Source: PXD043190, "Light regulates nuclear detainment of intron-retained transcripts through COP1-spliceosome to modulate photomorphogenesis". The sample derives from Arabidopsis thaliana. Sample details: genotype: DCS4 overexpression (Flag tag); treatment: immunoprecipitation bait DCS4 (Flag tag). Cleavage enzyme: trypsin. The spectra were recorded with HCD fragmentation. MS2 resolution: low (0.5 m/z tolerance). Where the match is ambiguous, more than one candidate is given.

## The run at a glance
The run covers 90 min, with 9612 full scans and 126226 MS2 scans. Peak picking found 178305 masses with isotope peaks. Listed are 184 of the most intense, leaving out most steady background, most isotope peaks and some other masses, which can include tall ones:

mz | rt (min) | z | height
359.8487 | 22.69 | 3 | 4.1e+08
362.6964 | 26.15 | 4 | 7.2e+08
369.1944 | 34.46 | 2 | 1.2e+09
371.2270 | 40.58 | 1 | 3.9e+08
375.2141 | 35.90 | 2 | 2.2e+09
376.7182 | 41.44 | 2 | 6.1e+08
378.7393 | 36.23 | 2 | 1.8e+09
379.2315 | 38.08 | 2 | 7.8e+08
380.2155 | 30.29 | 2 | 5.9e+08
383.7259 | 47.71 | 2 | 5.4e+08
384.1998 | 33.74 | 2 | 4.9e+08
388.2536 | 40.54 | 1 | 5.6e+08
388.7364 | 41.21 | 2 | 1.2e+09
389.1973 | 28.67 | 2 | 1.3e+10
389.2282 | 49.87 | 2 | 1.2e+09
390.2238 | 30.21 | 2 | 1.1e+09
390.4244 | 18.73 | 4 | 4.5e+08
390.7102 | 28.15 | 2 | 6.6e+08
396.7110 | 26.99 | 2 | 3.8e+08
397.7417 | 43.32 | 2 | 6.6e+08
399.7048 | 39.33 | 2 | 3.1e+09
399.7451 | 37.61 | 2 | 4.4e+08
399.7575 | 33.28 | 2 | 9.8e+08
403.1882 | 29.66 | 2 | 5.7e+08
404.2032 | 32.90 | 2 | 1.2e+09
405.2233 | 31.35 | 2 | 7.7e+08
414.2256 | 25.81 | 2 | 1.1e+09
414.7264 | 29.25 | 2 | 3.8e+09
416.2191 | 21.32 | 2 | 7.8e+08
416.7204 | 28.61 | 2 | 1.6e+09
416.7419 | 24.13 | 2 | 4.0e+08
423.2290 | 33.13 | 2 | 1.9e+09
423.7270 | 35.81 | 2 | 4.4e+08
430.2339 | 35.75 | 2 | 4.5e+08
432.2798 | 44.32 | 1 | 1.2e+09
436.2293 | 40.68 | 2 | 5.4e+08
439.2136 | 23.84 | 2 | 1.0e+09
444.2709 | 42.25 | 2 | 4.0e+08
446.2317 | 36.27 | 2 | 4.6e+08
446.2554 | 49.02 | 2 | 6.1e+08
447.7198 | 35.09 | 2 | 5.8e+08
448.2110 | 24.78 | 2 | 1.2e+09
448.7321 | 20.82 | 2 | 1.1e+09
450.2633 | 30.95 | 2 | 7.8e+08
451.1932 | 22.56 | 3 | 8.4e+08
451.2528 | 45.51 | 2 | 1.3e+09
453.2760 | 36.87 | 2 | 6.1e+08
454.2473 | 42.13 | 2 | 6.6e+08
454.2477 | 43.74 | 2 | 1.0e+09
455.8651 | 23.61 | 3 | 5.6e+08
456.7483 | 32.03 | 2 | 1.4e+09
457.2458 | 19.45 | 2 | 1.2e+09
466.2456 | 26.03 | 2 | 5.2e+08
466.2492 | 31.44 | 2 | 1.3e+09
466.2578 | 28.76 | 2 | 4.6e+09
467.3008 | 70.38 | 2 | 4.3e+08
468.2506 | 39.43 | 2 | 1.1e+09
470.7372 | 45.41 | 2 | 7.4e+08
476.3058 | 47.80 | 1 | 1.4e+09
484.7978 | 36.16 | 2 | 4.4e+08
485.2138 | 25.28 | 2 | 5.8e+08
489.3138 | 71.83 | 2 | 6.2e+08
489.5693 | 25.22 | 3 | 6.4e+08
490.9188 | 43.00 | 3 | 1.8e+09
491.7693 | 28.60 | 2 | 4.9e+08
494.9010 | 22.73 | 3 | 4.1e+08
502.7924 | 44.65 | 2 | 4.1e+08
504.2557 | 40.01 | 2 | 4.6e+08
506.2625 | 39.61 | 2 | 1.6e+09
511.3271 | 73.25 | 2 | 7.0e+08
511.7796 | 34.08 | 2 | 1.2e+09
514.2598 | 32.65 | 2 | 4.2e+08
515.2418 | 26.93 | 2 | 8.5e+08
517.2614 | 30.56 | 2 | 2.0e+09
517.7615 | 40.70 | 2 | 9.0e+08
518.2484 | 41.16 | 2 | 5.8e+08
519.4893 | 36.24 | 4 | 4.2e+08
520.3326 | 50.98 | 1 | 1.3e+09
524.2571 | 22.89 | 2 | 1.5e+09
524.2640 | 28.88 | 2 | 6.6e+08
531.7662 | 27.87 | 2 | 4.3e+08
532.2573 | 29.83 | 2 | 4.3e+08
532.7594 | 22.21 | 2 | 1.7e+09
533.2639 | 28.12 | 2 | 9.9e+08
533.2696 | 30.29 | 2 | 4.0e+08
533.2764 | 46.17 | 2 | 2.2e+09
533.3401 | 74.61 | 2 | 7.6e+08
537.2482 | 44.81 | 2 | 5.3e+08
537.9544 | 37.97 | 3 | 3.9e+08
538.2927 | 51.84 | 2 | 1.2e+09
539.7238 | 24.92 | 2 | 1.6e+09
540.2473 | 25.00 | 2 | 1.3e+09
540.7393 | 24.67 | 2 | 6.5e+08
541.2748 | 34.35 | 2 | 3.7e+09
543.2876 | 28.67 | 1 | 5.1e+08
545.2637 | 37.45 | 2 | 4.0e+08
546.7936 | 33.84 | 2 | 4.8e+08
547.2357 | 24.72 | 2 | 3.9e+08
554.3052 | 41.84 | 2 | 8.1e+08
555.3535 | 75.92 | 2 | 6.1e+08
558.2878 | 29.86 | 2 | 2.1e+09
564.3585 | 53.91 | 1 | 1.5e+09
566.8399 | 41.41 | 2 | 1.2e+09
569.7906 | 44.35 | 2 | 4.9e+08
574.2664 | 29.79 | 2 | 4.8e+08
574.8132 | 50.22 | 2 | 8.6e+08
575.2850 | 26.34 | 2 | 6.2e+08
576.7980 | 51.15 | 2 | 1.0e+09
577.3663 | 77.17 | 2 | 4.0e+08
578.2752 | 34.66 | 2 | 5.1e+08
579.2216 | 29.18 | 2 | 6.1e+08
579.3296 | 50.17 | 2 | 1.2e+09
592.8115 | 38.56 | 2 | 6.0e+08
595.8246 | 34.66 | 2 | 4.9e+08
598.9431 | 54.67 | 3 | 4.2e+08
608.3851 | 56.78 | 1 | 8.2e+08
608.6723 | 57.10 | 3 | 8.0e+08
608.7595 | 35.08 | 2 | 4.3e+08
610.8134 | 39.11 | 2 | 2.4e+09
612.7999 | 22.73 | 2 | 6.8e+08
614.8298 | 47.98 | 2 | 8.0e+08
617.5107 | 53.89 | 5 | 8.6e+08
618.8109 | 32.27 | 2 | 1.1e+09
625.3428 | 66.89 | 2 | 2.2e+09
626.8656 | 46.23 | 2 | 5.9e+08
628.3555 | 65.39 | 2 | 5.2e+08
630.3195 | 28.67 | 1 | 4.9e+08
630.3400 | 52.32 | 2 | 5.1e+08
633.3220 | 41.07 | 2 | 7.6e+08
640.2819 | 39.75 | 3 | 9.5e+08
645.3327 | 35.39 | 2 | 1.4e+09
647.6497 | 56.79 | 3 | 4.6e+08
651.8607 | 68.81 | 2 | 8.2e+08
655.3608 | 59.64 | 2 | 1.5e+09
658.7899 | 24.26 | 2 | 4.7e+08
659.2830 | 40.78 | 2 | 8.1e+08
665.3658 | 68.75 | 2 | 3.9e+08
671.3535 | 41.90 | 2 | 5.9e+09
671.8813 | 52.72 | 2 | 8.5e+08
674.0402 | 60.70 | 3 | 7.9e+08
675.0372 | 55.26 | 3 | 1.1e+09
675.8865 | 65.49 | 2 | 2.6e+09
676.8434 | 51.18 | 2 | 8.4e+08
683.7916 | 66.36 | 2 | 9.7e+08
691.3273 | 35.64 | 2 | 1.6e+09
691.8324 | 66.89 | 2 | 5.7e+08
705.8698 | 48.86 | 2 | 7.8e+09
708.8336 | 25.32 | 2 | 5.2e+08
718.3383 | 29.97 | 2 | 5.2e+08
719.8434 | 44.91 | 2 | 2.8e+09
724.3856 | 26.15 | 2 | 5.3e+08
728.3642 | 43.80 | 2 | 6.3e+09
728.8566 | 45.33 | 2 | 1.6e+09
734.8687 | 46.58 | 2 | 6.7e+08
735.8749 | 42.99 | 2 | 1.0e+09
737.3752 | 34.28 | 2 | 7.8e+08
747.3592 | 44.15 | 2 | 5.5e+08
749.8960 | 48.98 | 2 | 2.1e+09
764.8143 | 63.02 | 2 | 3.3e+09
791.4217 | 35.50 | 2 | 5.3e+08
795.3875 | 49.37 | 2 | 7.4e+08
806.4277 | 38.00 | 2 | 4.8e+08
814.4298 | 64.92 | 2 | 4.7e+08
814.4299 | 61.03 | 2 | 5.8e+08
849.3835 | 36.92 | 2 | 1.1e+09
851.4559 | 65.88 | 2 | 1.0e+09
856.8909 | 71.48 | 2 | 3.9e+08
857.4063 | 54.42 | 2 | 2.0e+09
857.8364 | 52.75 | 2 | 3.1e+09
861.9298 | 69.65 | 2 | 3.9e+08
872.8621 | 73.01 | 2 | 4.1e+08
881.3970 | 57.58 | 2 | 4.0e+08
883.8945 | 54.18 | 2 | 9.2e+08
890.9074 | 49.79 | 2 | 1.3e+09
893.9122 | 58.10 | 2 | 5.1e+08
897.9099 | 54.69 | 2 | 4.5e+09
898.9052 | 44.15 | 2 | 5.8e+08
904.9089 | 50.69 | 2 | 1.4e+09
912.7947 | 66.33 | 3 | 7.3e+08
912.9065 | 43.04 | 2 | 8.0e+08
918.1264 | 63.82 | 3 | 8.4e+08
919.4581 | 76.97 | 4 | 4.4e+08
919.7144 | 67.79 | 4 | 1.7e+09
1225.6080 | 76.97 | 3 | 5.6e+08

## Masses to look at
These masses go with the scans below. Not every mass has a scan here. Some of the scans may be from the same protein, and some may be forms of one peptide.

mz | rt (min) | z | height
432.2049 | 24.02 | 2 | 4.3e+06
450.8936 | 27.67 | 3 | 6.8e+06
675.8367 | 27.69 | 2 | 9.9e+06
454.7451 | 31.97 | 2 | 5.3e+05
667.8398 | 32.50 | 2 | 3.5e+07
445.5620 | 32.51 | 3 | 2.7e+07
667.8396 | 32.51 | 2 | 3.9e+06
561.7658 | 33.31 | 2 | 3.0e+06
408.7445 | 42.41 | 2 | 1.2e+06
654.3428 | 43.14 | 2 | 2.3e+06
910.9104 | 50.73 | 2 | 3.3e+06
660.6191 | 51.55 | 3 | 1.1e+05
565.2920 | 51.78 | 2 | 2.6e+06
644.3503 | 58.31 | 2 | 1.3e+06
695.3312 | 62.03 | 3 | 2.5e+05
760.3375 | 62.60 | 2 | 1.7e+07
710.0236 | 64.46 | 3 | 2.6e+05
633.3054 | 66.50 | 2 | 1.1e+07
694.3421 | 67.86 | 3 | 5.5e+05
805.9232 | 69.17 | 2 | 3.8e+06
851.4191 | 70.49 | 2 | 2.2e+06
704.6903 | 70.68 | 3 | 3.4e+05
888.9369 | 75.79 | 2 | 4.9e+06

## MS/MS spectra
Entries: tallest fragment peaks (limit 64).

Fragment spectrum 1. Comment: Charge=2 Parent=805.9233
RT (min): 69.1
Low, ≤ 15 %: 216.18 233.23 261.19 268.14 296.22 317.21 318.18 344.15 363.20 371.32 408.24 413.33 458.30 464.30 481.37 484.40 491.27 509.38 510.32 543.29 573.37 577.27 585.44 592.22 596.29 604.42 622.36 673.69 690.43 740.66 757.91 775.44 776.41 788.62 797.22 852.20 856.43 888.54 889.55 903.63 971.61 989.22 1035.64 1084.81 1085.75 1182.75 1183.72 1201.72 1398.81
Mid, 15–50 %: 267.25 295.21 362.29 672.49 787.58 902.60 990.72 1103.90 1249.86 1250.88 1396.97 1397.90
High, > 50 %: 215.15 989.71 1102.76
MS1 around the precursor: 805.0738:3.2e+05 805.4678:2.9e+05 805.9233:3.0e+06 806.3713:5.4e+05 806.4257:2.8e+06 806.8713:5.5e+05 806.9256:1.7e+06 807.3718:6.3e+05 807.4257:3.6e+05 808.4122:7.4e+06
Annotated peaks: y3+ 371.32 | y4+ 484.40 | y5+ 585.44 | y6+ 672.49 | y7+ 787.58 | y8+ 902.60 | y9+ 989.71 | y10+ 1102.76 | y11+ 1249.86 | y12+ 1396.97 | b3+ 362.29 | b4+ 509.38 | b5+ 622.36 | y9-H2O+ 971.61 | y10-H2O+ 1084.81 | b4-H2O+ 491.27 | b5-H2O+ 604.42 | a4+ 481.37 | y2+ or b2+ 215.15 | precursor-H2O++ 797.22 | b3+ iso1 363.20 | b4+ iso1 510.32 | y6+ iso1 673.69 | y7+ iso1 788.62 | y8+ iso1 903.63 | y9+ iso1 990.72 | y10+ iso1 1103.90 | y11+ iso1 1250.88 | y12+ iso1 1397.90
Candidates, best first:
- TLFFLSDDSTLRPV | 0.99

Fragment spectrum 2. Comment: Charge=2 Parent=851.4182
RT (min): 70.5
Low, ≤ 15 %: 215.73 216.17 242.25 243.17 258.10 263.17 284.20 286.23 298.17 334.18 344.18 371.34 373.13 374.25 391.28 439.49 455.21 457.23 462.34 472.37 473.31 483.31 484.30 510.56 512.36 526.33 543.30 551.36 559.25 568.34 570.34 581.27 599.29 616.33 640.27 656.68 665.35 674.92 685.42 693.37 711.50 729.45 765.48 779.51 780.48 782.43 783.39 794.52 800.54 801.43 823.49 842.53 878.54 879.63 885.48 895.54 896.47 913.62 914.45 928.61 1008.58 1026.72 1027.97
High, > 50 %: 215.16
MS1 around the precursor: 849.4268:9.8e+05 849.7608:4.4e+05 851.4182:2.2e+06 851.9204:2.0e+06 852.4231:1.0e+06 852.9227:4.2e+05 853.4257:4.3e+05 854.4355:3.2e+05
Annotated peaks: y2+ 215.16 | y3+ 286.23 | b3+ 242.25 | b4+ 371.34 | b6+ 570.34 | b7+ 685.42 | b8+ 800.54 | b9+ 913.62 | b10+ 1026.72 | b8-H2O+ 782.43 | b9-H2O+ 895.54 | b9-NH3+ 896.47 | b10-H2O+ 1008.58 | b8+ iso1 801.43 | b9+ iso1 914.45
Candidates, best first:
- ALGEAQDDILQFDAPV | 0.99

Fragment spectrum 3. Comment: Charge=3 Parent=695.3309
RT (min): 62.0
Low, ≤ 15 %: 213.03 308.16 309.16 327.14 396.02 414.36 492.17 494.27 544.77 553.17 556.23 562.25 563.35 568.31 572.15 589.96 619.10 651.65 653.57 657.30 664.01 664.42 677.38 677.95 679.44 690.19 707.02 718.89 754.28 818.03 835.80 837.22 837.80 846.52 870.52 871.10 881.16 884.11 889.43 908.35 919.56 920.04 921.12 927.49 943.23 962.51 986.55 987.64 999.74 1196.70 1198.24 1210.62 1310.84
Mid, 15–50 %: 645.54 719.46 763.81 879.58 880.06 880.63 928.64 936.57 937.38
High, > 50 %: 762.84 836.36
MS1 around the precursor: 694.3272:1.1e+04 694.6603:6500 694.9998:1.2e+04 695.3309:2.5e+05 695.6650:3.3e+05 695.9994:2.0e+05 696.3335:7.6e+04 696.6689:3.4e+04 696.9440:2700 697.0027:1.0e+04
Annotated peaks: y5+ 562.25 | y6+ 677.38 | y8+ 889.43 | y9+ 986.55 | y11++ 645.54 | y12++ 718.89 | y13++ 762.84 | y14++ 836.36 | y15++ 879.58 | y16++ 936.57 | b2+ 213.03 | b3+ 327.14 | y15-H2O++ 870.52 | b3-H2O+ 309.16
Candidates, best first:
- DPNSFSFFRPIVDENGSR | 0.99

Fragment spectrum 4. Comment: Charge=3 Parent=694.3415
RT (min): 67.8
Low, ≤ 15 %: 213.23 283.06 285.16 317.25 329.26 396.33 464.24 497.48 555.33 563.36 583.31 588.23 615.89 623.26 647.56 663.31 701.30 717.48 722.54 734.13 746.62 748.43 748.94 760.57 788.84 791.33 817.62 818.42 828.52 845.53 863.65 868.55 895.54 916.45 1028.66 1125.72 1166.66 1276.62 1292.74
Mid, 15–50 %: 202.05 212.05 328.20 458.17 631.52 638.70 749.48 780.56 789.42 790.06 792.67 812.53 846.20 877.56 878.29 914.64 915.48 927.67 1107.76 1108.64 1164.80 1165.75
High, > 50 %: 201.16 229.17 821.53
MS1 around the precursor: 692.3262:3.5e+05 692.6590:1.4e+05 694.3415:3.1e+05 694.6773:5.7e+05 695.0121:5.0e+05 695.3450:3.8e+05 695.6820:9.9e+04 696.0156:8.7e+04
Annotated peaks: y3+ 317.25 | y4+ 464.24 | y6+ 748.43 | y9+ 1107.76 | y11+ 1292.74 | y13++ 748.94 | y14++ 792.67 | y16++ 877.56 | b2+ 229.17 | b3+ 328.20 | b8+ 789.42 | y16-H2O++ 868.55 | a2+ 201.16 | y9+ iso1 1108.64
Candidates, best first:
- DIVIGSGM(+15.99)QGPFDHFFGLK | 0.99

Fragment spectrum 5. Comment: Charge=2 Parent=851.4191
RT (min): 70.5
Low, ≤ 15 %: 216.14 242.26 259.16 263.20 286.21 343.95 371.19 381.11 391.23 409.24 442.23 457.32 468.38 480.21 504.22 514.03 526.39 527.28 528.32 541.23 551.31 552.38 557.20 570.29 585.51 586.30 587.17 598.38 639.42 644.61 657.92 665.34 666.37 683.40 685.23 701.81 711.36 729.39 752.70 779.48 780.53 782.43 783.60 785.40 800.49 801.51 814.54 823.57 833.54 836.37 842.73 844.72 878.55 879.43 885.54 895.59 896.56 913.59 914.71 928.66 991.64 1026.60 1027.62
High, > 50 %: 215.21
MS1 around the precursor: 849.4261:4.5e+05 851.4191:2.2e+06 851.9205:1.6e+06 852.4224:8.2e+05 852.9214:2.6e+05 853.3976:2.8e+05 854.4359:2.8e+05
Same precursor as scan 2 and at about the same time. Shared peaks include scan 2's b3+, b4+, b6+, b8+, b9+, b10+, y2+ and y3+.
Annotated peaks: y2+ 215.21 | y3+ 286.21 | b3+ 242.26 | b4+ 371.19 | b5+ 442.23 | b6+ 570.29 | b8+ 800.49 | b9+ 913.59 | b10+ 1026.60 | b6-H2O+ 552.38 | b8-H2O+ 782.43 | b9-H2O+ 895.59 | b9+ iso1 914.71 | b10+ iso1 1027.62
Candidates, best first:
- ALGEAQDDILQFDAPV | 0.99

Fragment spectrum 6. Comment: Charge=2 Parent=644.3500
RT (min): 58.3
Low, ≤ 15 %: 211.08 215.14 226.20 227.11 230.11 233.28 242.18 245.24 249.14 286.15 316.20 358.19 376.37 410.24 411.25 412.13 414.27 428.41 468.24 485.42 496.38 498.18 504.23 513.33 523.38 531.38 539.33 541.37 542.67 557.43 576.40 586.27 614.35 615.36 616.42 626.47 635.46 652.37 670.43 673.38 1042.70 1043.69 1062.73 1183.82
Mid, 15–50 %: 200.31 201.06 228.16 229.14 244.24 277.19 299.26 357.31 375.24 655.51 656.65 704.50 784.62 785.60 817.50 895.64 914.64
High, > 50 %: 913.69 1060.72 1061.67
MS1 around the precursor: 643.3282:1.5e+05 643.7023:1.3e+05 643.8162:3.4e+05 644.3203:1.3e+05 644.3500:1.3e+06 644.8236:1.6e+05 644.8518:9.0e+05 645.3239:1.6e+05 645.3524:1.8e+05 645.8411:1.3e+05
Annotated peaks: y2+ 244.24 | y4+ 485.42 | y6+ 655.51 | y7+ 784.62 | y8+ 913.69 | y9+ 1060.72 | b2+ 228.16 | b3+ 375.24 | b4+ 504.23 | y2-H2O+ 226.20 | y8-H2O+ 895.64 | y9-H2O+ 1042.70 | y9-NH3+ 1043.69 | b2-NH3+ 211.08 | b5-NH3+ 616.42 | b6-NH3+ 673.38 | a2+ 200.31 | y3+ or b3-H2O+ 357.31 | precursor-H2O++ 635.46 | y7+ iso1 785.60 | y8+ iso1 914.64 | y9+ iso1 1061.67
Candidates, best first:
- NLFEEGIQLPK | 0.99

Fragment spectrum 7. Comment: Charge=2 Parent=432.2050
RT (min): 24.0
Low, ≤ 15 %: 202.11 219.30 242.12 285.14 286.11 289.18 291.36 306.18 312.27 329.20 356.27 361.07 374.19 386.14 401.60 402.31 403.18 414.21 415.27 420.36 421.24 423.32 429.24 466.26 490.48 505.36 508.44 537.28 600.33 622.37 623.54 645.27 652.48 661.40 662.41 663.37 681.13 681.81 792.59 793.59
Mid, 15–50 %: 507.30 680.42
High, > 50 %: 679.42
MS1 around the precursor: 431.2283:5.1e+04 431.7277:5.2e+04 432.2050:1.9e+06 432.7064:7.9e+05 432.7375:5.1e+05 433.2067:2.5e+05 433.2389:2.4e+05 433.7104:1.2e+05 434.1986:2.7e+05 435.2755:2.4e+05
Annotated peaks: y4+ 507.30 | y5+ 622.37 | y6+ 679.42 | y7+ 792.59 | y2-NH3+ 289.18 | y6-NH3+ 662.41 | y4+ iso1 508.44 | y5+ iso1 623.54 | y6-NH3+ iso1 663.37 | y6+ iso1 680.42 | y7+ iso1 793.59
Candidates, best first:
- ALGDSNMR | 0.99

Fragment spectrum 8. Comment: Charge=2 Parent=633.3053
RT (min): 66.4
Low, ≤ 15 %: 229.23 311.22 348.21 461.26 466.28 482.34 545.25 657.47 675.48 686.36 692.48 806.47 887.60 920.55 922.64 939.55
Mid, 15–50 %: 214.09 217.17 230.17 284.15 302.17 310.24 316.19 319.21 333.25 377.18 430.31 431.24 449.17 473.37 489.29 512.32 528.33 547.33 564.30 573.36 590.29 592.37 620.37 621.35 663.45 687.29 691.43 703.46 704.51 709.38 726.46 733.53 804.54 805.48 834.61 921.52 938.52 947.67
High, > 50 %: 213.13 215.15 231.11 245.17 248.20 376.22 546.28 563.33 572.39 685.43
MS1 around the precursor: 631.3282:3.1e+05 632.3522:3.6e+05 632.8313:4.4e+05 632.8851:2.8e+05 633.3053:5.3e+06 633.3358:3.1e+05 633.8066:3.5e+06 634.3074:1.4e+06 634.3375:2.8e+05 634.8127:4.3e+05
Annotated peaks: y2+ 248.20 | y3+ 319.21 | y4+ 466.28 | y5+ 563.33 | y6+ 726.46 | y8+ 938.52 | b2+ 215.15 | b6+ 703.46 | b8+ 947.67 | y2-H2O+ 230.17 | y6-NH3+ 709.38 | b3-H2O+ 310.24 | b6-H2O+ 685.43 | a6+ 675.48 | y5+ iso1 564.30 | b6-H2O+ iso1 686.36 | b6+ iso1 704.51 | y8+ iso1 939.55
Candidates, best first:
- LTIPDYPFAND | 0.99

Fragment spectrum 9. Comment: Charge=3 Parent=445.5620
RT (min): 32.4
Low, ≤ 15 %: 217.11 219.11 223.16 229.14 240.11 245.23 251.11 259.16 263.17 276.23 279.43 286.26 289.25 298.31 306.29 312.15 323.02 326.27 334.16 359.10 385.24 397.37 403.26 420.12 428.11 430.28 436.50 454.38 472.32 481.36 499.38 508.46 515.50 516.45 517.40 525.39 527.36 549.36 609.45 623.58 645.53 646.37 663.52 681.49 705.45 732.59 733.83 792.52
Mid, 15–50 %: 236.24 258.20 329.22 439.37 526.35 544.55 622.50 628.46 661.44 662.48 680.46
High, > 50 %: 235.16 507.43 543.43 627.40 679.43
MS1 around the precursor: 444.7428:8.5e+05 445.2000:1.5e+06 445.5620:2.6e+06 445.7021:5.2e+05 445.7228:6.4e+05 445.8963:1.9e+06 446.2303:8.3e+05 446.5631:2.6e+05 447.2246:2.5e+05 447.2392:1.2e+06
Against scan 7, this peptide measures about 471.27 Da heavier. The peaks in common include scan 7's y4+, y5+, y6+ and y7+.
Annotated peaks: y2+ 306.29 | y3+ 420.12 | y4+ 507.43 | y5+ 622.50 | y6+ 679.43 | y7+ 792.52 | b2+ 258.20 | b4+ 472.32 | b5+ 543.43 | y2-NH3+ 289.25 | y3-NH3+ 403.26 | b4-H2O+ 454.38 | b5-H2O+ 525.39 | b5-NH3+ 526.35 | b10++ or a5+ 515.50 | y4+ iso1 508.46 | b5-NH3+ iso1 527.36 | b5+ iso1 544.55 | y5+ iso1 623.58 | y6+ iso1 680.46
Candidates, best first:
- KETLALGDSNMR | 0.99

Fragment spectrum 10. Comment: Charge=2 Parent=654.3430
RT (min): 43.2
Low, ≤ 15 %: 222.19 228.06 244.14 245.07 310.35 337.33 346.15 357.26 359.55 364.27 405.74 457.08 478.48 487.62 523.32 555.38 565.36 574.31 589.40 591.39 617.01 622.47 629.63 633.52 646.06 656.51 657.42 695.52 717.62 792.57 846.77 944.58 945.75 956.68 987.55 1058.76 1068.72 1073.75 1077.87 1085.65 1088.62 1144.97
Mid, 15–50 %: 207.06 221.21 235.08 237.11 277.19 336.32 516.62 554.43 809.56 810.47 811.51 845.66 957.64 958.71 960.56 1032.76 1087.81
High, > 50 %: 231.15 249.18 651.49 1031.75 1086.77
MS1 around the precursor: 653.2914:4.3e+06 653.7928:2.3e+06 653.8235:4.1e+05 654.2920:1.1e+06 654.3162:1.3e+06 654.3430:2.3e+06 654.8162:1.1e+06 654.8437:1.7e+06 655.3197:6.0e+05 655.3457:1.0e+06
Annotated peaks: y2+ 310.35 | y4+ 554.43 | y5+ 651.49 | y7+ 845.66 | y8+ 944.58 | y9+ 1031.75 | y9++ 516.62 | y10+ 1144.97 | b2+ 277.19 | b3+ 364.27 | b6+ 657.42 | b3-H2O+ 346.15 | a2+ 249.18 | a3+ 336.32 | y4+ iso1 555.38 | y7+ iso1 846.77 | y9+ iso1 1032.76
Candidates, best first:
- YLSVGHPPFYK | 0.99

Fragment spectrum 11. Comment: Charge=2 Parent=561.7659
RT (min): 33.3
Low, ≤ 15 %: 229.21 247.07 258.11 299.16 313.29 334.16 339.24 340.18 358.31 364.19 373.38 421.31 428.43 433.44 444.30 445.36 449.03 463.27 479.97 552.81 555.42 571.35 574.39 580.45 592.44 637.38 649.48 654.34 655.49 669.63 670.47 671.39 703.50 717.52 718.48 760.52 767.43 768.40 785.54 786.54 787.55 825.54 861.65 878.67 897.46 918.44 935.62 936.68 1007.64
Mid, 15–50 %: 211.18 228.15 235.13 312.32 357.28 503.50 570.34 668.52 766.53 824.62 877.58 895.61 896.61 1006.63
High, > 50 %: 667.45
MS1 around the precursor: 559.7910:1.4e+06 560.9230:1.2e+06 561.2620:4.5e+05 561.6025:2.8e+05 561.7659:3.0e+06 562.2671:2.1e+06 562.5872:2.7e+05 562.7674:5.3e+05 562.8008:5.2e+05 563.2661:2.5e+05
Annotated peaks: y2+ 247.07 | y4+ 433.44 | y5+ 570.34 | y6+ 667.45 | y7+ 766.53 | y8+ 895.61 | b2+ 228.15 | b3+ 357.28 | y8-H2O+ 877.58 | y9-H2O++ 503.50 | b2-NH3+ 211.18 | b3-H2O+ 339.24 | b3-NH3+ 340.18 | a4+ 428.43 | b3+ iso1 358.31 | y5+ iso1 571.35 | y6+ iso1 668.52 | y7+ iso1 767.43 | y8-H2O+ iso1 878.67 | y8+ iso1 896.61
Candidates, best first:
- VQEVPHEGPM | 0.99

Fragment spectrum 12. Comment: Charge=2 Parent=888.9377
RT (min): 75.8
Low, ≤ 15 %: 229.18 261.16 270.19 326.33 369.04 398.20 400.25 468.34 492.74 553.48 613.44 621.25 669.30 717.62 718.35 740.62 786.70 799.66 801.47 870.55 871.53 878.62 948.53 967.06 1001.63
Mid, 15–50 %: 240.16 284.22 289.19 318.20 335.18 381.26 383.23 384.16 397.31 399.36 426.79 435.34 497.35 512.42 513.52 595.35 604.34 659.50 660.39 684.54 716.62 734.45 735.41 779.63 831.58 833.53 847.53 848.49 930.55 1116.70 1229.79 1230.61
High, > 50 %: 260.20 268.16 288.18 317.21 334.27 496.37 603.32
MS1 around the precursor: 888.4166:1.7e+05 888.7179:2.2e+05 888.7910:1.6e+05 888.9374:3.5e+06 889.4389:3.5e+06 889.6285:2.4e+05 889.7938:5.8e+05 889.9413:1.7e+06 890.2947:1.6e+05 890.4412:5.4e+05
Annotated peaks: y2+ 334.27 | y3+ 435.34 | b2+ 229.18 | b3+ 326.33 | b4+ 397.31 | b5+ 496.37 | b6+ 659.50 | b7+ 716.62 | b11+ 1116.70 | b12+ 1229.79 | a5+ 468.34 | a10+ 1001.63 | b8+ or y7-H2O+ 831.58 | b4+ iso1 398.20 | b5+ iso1 497.35 | b7+ iso1 717.62
Candidates, best first:
- LDPAVYGDPTSLITWE | 0.99

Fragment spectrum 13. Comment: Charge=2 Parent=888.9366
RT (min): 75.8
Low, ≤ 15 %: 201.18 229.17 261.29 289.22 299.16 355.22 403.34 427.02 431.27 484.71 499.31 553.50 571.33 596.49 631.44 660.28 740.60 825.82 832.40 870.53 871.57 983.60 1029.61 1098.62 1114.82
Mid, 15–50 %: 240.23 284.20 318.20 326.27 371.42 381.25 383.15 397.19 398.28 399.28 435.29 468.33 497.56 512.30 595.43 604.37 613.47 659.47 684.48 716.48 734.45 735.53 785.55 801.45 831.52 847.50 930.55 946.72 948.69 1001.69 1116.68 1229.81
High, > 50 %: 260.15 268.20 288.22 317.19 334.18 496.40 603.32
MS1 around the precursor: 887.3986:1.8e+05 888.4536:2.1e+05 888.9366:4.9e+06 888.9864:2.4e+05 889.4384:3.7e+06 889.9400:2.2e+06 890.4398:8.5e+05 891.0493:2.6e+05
Same precursor as scan 12 and at about the same time. Recurring here: that scan's b4+, b5+, b6+, b7+, b11+, b12+, y2+ and y3+.
Annotated peaks: y2+ 334.18 | y3+ 435.29 | y8+ 946.72 | b2+ 229.17 | b3+ 326.27 | b4+ 397.19 | b5+ 496.40 | b6+ 659.47 | b7+ 716.48 | b8+ 831.52 | b10+ 1029.61 | b11+ 1116.68 | b12+ 1229.81 | b11-H2O+ 1098.62 | a2+ 201.18 | a5+ 468.33 | a6+ 631.44 | b4+ iso1 398.28 | b5+ iso1 497.56 | b6+ iso1 660.28 | b8+ iso1 832.40
Candidates, best first:
- LDPAVYGDPTSLITWE | 0.99

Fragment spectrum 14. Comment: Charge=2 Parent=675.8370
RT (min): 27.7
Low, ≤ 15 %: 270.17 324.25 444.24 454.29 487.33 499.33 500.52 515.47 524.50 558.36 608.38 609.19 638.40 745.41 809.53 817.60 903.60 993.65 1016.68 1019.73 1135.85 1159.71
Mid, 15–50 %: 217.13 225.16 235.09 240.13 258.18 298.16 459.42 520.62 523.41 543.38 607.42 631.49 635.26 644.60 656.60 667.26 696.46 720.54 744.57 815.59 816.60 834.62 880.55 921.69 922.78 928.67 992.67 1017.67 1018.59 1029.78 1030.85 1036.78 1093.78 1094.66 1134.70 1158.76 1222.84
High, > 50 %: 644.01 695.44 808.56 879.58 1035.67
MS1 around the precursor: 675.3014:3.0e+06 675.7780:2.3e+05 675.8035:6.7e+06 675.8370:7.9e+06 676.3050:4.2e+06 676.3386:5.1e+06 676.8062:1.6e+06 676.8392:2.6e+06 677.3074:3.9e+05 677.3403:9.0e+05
Compared with scan 9, the neutral mass is about 16.00 Da heavier. The peaks in common include scan 9's b2+ and b5+. Shifted by that mass: that scan's y4+ to 523.41, y5+ to 638.40, y6+ to 695.44, y7+ to 808.56.
Annotated peaks: y4+ 523.41 | y5+ 638.40 | y6+ 695.44 | y7+ 808.56 | y8+ 879.58 | y9+ 992.67 | y10+ 1093.78 | y11+ 1222.84 | b2+ 258.18 | b5+ 543.38 | b6+ 656.60 | b10+ 1029.78 | b11-H2O+ 1158.76 | a5+ 515.47 | precursor-H2O++ 667.26 | y4+ iso1 524.50 | y6+ iso1 696.46 | y7+ iso1 809.53 | y8+ iso1 880.55 | y9+ iso1 993.65 | b10+ iso1 1030.85 | y10+ iso1 1094.66
Candidates, best first:
- KETLALGDSNM(+15.99)R | 0.99

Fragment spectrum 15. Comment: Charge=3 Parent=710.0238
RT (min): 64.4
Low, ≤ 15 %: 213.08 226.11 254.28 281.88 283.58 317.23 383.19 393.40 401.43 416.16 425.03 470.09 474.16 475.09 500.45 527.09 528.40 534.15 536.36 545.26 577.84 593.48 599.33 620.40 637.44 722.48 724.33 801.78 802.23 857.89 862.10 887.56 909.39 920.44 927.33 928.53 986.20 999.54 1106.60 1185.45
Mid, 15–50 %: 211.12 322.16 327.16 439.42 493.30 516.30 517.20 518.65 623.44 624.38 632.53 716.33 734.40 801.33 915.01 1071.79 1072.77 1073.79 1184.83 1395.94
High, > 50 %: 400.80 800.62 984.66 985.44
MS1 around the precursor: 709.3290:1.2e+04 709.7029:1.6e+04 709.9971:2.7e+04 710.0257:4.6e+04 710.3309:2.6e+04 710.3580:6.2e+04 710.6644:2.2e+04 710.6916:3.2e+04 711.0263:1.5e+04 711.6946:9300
Annotated peaks: y6+ 632.53 | y8+ 800.62 | y8++ 400.80 | y9+ 887.56 | y10+ 984.66 | y11+ 1071.79 | y11++ 536.36 | y12+ 1184.83 | b6+ 734.40 | y5-NH3+ 528.40 | b4-H2O+ 516.30
Candidates, best first:
- (+42.01)-M(+15.99)ENTLSPLLSPSPASEVAAR | 0.99

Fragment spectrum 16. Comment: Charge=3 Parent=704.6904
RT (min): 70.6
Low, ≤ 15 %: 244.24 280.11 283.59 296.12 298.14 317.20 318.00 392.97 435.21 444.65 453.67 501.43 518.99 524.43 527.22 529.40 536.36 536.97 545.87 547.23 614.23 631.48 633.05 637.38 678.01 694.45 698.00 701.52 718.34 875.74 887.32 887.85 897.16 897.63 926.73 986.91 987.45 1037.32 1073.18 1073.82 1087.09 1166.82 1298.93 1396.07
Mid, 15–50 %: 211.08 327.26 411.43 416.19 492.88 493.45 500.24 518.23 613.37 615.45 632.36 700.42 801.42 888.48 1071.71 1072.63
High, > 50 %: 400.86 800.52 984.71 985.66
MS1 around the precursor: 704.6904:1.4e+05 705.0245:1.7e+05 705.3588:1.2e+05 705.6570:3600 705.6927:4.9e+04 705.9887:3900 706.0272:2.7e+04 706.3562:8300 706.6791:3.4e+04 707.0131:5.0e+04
Against scan 15, the neutral mass is about 16.00 Da lighter. The peaks in common include that scan's y6+, y8+, y8++, y9+, y10+, y11+ and y11++. Shifted by that mass: scan 15's b6+ to 718.34.
Annotated peaks: y3+ 317.20 | y4+ 416.19 | y6+ 632.36 | y8+ 800.52 | y8++ 400.86 | y9+ 887.32 | y10+ 984.71 | y10++ 492.88 | y11+ 1071.71 | y11++ 536.36 | y14++ 698.00 | b4+ 518.23 | b5+ 631.48 | b6+ 718.34 | y6-NH3+ 615.45 | b4-H2O+ 500.24 | b6-H2O+ 700.42 | b11++ or b5-H2O+ 613.37 | b4-H2O+ iso1 501.43 | b6-H2O+ iso1 701.52 | y8+ iso1 801.42 | y11+ iso1 1072.63
Candidates, best first:
- (+42.01)-MENTLSPLLSPSPASEVAAR | 0.99

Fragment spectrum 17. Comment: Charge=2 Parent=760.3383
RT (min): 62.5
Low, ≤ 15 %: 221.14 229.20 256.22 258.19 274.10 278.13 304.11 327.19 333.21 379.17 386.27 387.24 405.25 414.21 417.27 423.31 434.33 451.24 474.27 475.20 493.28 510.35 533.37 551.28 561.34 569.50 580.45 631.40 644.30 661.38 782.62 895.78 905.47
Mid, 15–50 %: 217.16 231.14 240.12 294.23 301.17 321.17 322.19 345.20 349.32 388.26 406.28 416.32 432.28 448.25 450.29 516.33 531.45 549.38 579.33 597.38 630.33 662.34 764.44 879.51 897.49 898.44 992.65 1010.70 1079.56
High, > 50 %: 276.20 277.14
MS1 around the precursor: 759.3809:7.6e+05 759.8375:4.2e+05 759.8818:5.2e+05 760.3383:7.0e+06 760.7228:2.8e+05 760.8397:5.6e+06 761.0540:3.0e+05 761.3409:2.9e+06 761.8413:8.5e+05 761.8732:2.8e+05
Annotated peaks: y2+ 294.23 | y3+ 423.31 | y4+ 510.35 | b4+ 349.32 | b5+ 450.29 | b6+ 597.38 | b9+ 897.49 | b10+ 1010.70 | y2-H2O+ 276.20 | y3-H2O+ 405.25 | y3-NH3+ 406.28 | y4-NH3+ 493.28 | y8-H2O+ 905.47 | b5-H2O+ 432.28 | b6-H2O+ 579.33 | b8-H2O+ 764.44 | b9-H2O+ 879.51 | b11-H2O+ 1079.56 | a4+ 321.17 | b5+ iso1 451.24 | b6-H2O+ iso1 580.45 | b9+ iso1 898.44
Candidates, best first:
- GAGYTFGQDISEQF | 0.99

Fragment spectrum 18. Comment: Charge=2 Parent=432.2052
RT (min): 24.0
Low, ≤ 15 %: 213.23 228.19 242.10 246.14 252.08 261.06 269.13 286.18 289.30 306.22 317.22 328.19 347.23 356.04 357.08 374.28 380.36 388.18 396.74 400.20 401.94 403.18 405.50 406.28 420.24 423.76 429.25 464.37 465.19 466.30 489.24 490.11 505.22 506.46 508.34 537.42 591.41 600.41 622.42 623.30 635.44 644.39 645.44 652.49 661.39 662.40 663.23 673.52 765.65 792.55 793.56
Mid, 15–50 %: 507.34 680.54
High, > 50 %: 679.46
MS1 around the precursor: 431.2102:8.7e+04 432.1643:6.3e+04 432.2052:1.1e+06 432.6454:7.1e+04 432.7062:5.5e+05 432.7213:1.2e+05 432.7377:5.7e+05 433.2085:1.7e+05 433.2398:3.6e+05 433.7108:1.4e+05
The same precursor as scan 7 and at about the same time. The peaks in common include scan 7's y4+, y5+, y6+ and y7+.
Annotated peaks: y2+ 306.22 | y3+ 420.24 | y4+ 507.34 | y5+ 622.42 | y6+ 679.46 | y7+ 792.55 | y2-NH3+ 289.30 | y6-NH3+ 662.40 | y4+ iso1 508.34 | y5+ iso1 623.30 | y6-NH3+ iso1 663.23 | y6+ iso1 680.54 | y7+ iso1 793.56
Candidates, best first:
- ALGDSNMR | 0.99

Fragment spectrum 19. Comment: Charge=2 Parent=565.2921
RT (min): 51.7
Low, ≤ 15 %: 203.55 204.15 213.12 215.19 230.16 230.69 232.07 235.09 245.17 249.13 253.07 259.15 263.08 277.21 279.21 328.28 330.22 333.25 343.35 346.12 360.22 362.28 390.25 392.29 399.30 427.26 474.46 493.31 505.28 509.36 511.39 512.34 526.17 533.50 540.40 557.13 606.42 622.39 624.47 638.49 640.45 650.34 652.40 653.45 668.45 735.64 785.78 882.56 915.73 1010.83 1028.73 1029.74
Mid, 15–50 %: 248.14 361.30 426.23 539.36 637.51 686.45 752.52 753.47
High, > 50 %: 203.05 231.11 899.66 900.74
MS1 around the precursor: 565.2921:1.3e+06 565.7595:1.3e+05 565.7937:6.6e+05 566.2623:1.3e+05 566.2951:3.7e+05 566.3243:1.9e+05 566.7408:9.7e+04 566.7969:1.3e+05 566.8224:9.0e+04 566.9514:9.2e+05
Annotated peaks: y2+ 248.14 | y3+ 361.30 | y4+ 474.46 | y5+ 637.51 | y6+ 752.52 | y7+ 899.66 | y8+ 1028.73 | b2+ 231.11 | b4+ 493.31 | y2-H2O+ 230.16 | y3-H2O+ 343.35 | b2-H2O+ 213.12 | b3-H2O+ 360.22 | a2+ 203.05 | y3+ iso1 362.28 | y5+ iso1 638.49 | y6+ iso1 753.47 | y7+ iso1 900.74 | y8+ iso1 1029.74
Candidates, best first:
- TEFDYLITK | 0.99

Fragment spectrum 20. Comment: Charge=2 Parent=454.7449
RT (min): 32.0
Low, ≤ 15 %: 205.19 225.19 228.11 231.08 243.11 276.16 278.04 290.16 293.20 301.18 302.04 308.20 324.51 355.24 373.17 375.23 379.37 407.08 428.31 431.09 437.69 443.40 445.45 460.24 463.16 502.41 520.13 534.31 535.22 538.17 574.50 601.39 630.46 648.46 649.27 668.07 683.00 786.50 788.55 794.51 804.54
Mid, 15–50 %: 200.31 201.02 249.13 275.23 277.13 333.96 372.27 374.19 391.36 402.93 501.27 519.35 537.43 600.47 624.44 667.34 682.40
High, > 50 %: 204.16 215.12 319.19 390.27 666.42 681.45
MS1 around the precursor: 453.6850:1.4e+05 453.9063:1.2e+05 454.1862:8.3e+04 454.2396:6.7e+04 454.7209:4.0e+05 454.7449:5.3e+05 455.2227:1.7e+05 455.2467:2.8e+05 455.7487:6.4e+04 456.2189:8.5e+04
Annotated peaks: y2+ 204.16 | y3+ 275.23 | y4+ 374.19 | y5+ 537.43 | y6+ 624.44 | y7+ 681.45 | y8+ 794.51 | b2+ 228.11 | b4+ 372.27 | b5+ 535.22 | b4-NH3+ 355.24 | a2+ 200.31 | b4+ iso1 373.17 | y7+ iso1 682.40
Candidates, best first:
- NLGSYVAGK | 0.99

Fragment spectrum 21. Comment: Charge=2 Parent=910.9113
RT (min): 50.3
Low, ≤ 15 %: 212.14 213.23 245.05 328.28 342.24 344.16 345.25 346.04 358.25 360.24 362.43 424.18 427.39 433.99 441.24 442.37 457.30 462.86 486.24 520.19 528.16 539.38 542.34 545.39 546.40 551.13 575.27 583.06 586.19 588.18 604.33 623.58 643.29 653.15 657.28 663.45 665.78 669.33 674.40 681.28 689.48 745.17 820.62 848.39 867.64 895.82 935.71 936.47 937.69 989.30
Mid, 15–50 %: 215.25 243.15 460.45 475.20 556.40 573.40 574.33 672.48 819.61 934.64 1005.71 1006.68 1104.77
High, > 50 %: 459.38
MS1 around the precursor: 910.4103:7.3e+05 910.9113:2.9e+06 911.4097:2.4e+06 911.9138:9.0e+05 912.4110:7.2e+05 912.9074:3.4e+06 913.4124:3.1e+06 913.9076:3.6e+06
Annotated peaks: y3+ 362.43 | y4+ 459.38 | y5+ 573.40 | y6+ 672.48 | y7+ 819.61 | y8+ 934.64 | y9+ 1005.71 | y10+ 1104.77 | b2+ 243.15 | b3+ 358.25 | y4-NH3+ 442.37 | y5-NH3+ 556.40 | a2+ 215.25 | a6+ 689.48 | y4+ iso1 460.45 | y7+ iso1 820.62 | y8+ iso1 935.71 | y9+ iso1 1006.68
Candidates, best first:
- LEDDDEVADFVNPNTK | 0.99

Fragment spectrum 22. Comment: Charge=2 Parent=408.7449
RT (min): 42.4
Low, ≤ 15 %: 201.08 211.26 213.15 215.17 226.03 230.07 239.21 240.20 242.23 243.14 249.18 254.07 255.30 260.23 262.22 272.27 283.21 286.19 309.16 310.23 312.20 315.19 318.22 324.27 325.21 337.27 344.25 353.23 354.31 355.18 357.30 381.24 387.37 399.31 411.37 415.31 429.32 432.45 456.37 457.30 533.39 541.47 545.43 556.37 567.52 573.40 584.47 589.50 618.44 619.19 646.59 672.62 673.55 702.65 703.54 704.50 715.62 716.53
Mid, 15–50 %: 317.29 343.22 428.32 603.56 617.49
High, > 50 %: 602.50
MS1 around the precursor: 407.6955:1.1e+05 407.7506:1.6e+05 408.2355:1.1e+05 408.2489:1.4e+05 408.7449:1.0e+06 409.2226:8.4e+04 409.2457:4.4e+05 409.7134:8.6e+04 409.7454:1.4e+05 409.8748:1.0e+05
Annotated peaks: y2+ 260.23 | y3+ 317.29 | y4+ 432.45 | y5+ 545.43 | y6+ 602.50 | y7+ 715.62 | b2+ 215.17 | b3+ 272.27 | y6-H2O+ 584.47 | y6+ iso1 603.56 | y7+ iso1 716.53
Candidates, best first:
- TIGLDGLK | 0.99

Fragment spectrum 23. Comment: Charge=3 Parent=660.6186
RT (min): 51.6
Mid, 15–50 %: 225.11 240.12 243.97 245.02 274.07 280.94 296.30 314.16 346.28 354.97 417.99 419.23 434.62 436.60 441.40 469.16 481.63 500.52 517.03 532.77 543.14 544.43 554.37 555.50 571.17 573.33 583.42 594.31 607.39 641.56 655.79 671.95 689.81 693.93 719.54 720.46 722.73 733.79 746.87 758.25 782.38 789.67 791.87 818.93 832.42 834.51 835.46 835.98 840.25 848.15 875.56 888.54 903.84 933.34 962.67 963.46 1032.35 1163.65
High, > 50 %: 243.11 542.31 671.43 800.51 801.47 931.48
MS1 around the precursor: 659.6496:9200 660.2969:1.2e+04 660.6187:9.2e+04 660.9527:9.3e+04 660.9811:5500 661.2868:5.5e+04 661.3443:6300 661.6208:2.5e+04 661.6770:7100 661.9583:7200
Annotated peaks: y2+ 243.11 | y3+ 314.16 | y5+ 542.31 | y6+ 671.43 | y7+ 800.51 | y8+ 931.48 | b6+ 719.54 | b7+ 834.51 | b7++ 417.99 | b8+ 962.67 | y2-H2O+ 225.11 | y3-H2O+ 296.30 | y7-H2O+ 782.38 | b4-H2O+ 441.40 | b5-H2O+ 554.37 | b6+ iso1 720.46 | y7+ iso1 801.47
Candidates, best first:
- AYHSLFDQSMEEDIASH | 0.99

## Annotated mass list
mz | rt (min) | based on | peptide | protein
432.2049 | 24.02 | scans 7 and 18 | ALGDSNMR | At5g26710
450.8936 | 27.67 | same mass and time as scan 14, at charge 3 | KETLALGDSNM(+15.99)R | At5g26710
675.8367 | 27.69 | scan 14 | KETLALGDSNM(+15.99)R | At5g26710
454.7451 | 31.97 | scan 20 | NLGSYVAGK | ALDH7B4
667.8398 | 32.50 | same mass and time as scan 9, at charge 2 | KETLALGDSNMR | At5g26710
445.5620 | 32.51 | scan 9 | KETLALGDSNMR | At5g26710
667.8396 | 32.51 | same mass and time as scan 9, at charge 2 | KETLALGDSNMR | At5g26710
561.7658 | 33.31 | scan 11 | VQEVPHEGPM | PP2A3 (or a close relative)
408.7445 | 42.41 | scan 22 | TIGLDGLK | TH1
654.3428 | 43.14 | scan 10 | YLSVGHPPFYK | ndhO
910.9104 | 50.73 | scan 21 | LEDDDEVADFVNPNTK | At5g26710
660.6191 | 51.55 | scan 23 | AYHSLFDQSMEEDIASH | ANN4
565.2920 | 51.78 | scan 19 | TEFDYLITK | At5g26710
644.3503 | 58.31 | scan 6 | NLFEEGIQLPK | LOX2
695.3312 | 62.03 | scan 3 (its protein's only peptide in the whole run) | DPNSFSFFRPIVDENGSR | Uncharacterized protein (A0A654E8H0) (rests on one peptide)
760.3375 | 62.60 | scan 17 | GAGYTFGQDISEQF | PP2A3 (or a close relative)
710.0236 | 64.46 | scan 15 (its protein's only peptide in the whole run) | (+42.01)-M(+15.99)ENTLSPLLSPSPASEVAAR | hypothetical protein (A0A7G2DWT3) (rests on one peptide)
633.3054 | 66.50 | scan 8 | LTIPDYPFAND | LOX2
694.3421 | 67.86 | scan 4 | DIVIGSGM(+15.99)QGPFDHFFGLK | TH1
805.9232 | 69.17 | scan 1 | TLFFLSDDSTLRPV | LOX2
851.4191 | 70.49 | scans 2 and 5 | ALGEAQDDILQFDAPV | LOX2
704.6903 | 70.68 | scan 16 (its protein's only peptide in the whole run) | (+42.01)-MENTLSPLLSPSPASEVAAR | hypothetical protein (A0A7G2DWT3) (rests on one peptide)
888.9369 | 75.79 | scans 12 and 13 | LDPAVYGDPTSLITWE | LOX2

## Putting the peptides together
- Scans 1, 2, 5, 6, 8, 12 and 13: 5 peptides of Lipoxygenase 2, chloroplastic (LOX2, P38418). These scans cover residues 346-356, 370-385, 425-440, 490-503 and 659-669 of its 896 residues.
- Scans 4 and 22: 2 peptides of Thiamine biosynthetic bifunctional enzyme TH1, chloroplastic (TH1, Q5M731). These scans cover residues 277-295 and 450-457 of its 522 residues.
- Scans 7, 9, 14, 18, 19 and 21: 4 peptides of Glutamate--tRNA ligase, cytoplasmic (At5g26710, O82462). These scans cover residues 640-648 and 651-678 of its 719 residues.
- Scans 11 and 17: 2 peptides of Serine/threonine-protein phosphatase PP2A-3 catalytic subunit (PP2A3, Q07100). These scans cover residues 190-199 and 219-232 of its 313 residues. Each could also come from a close relative.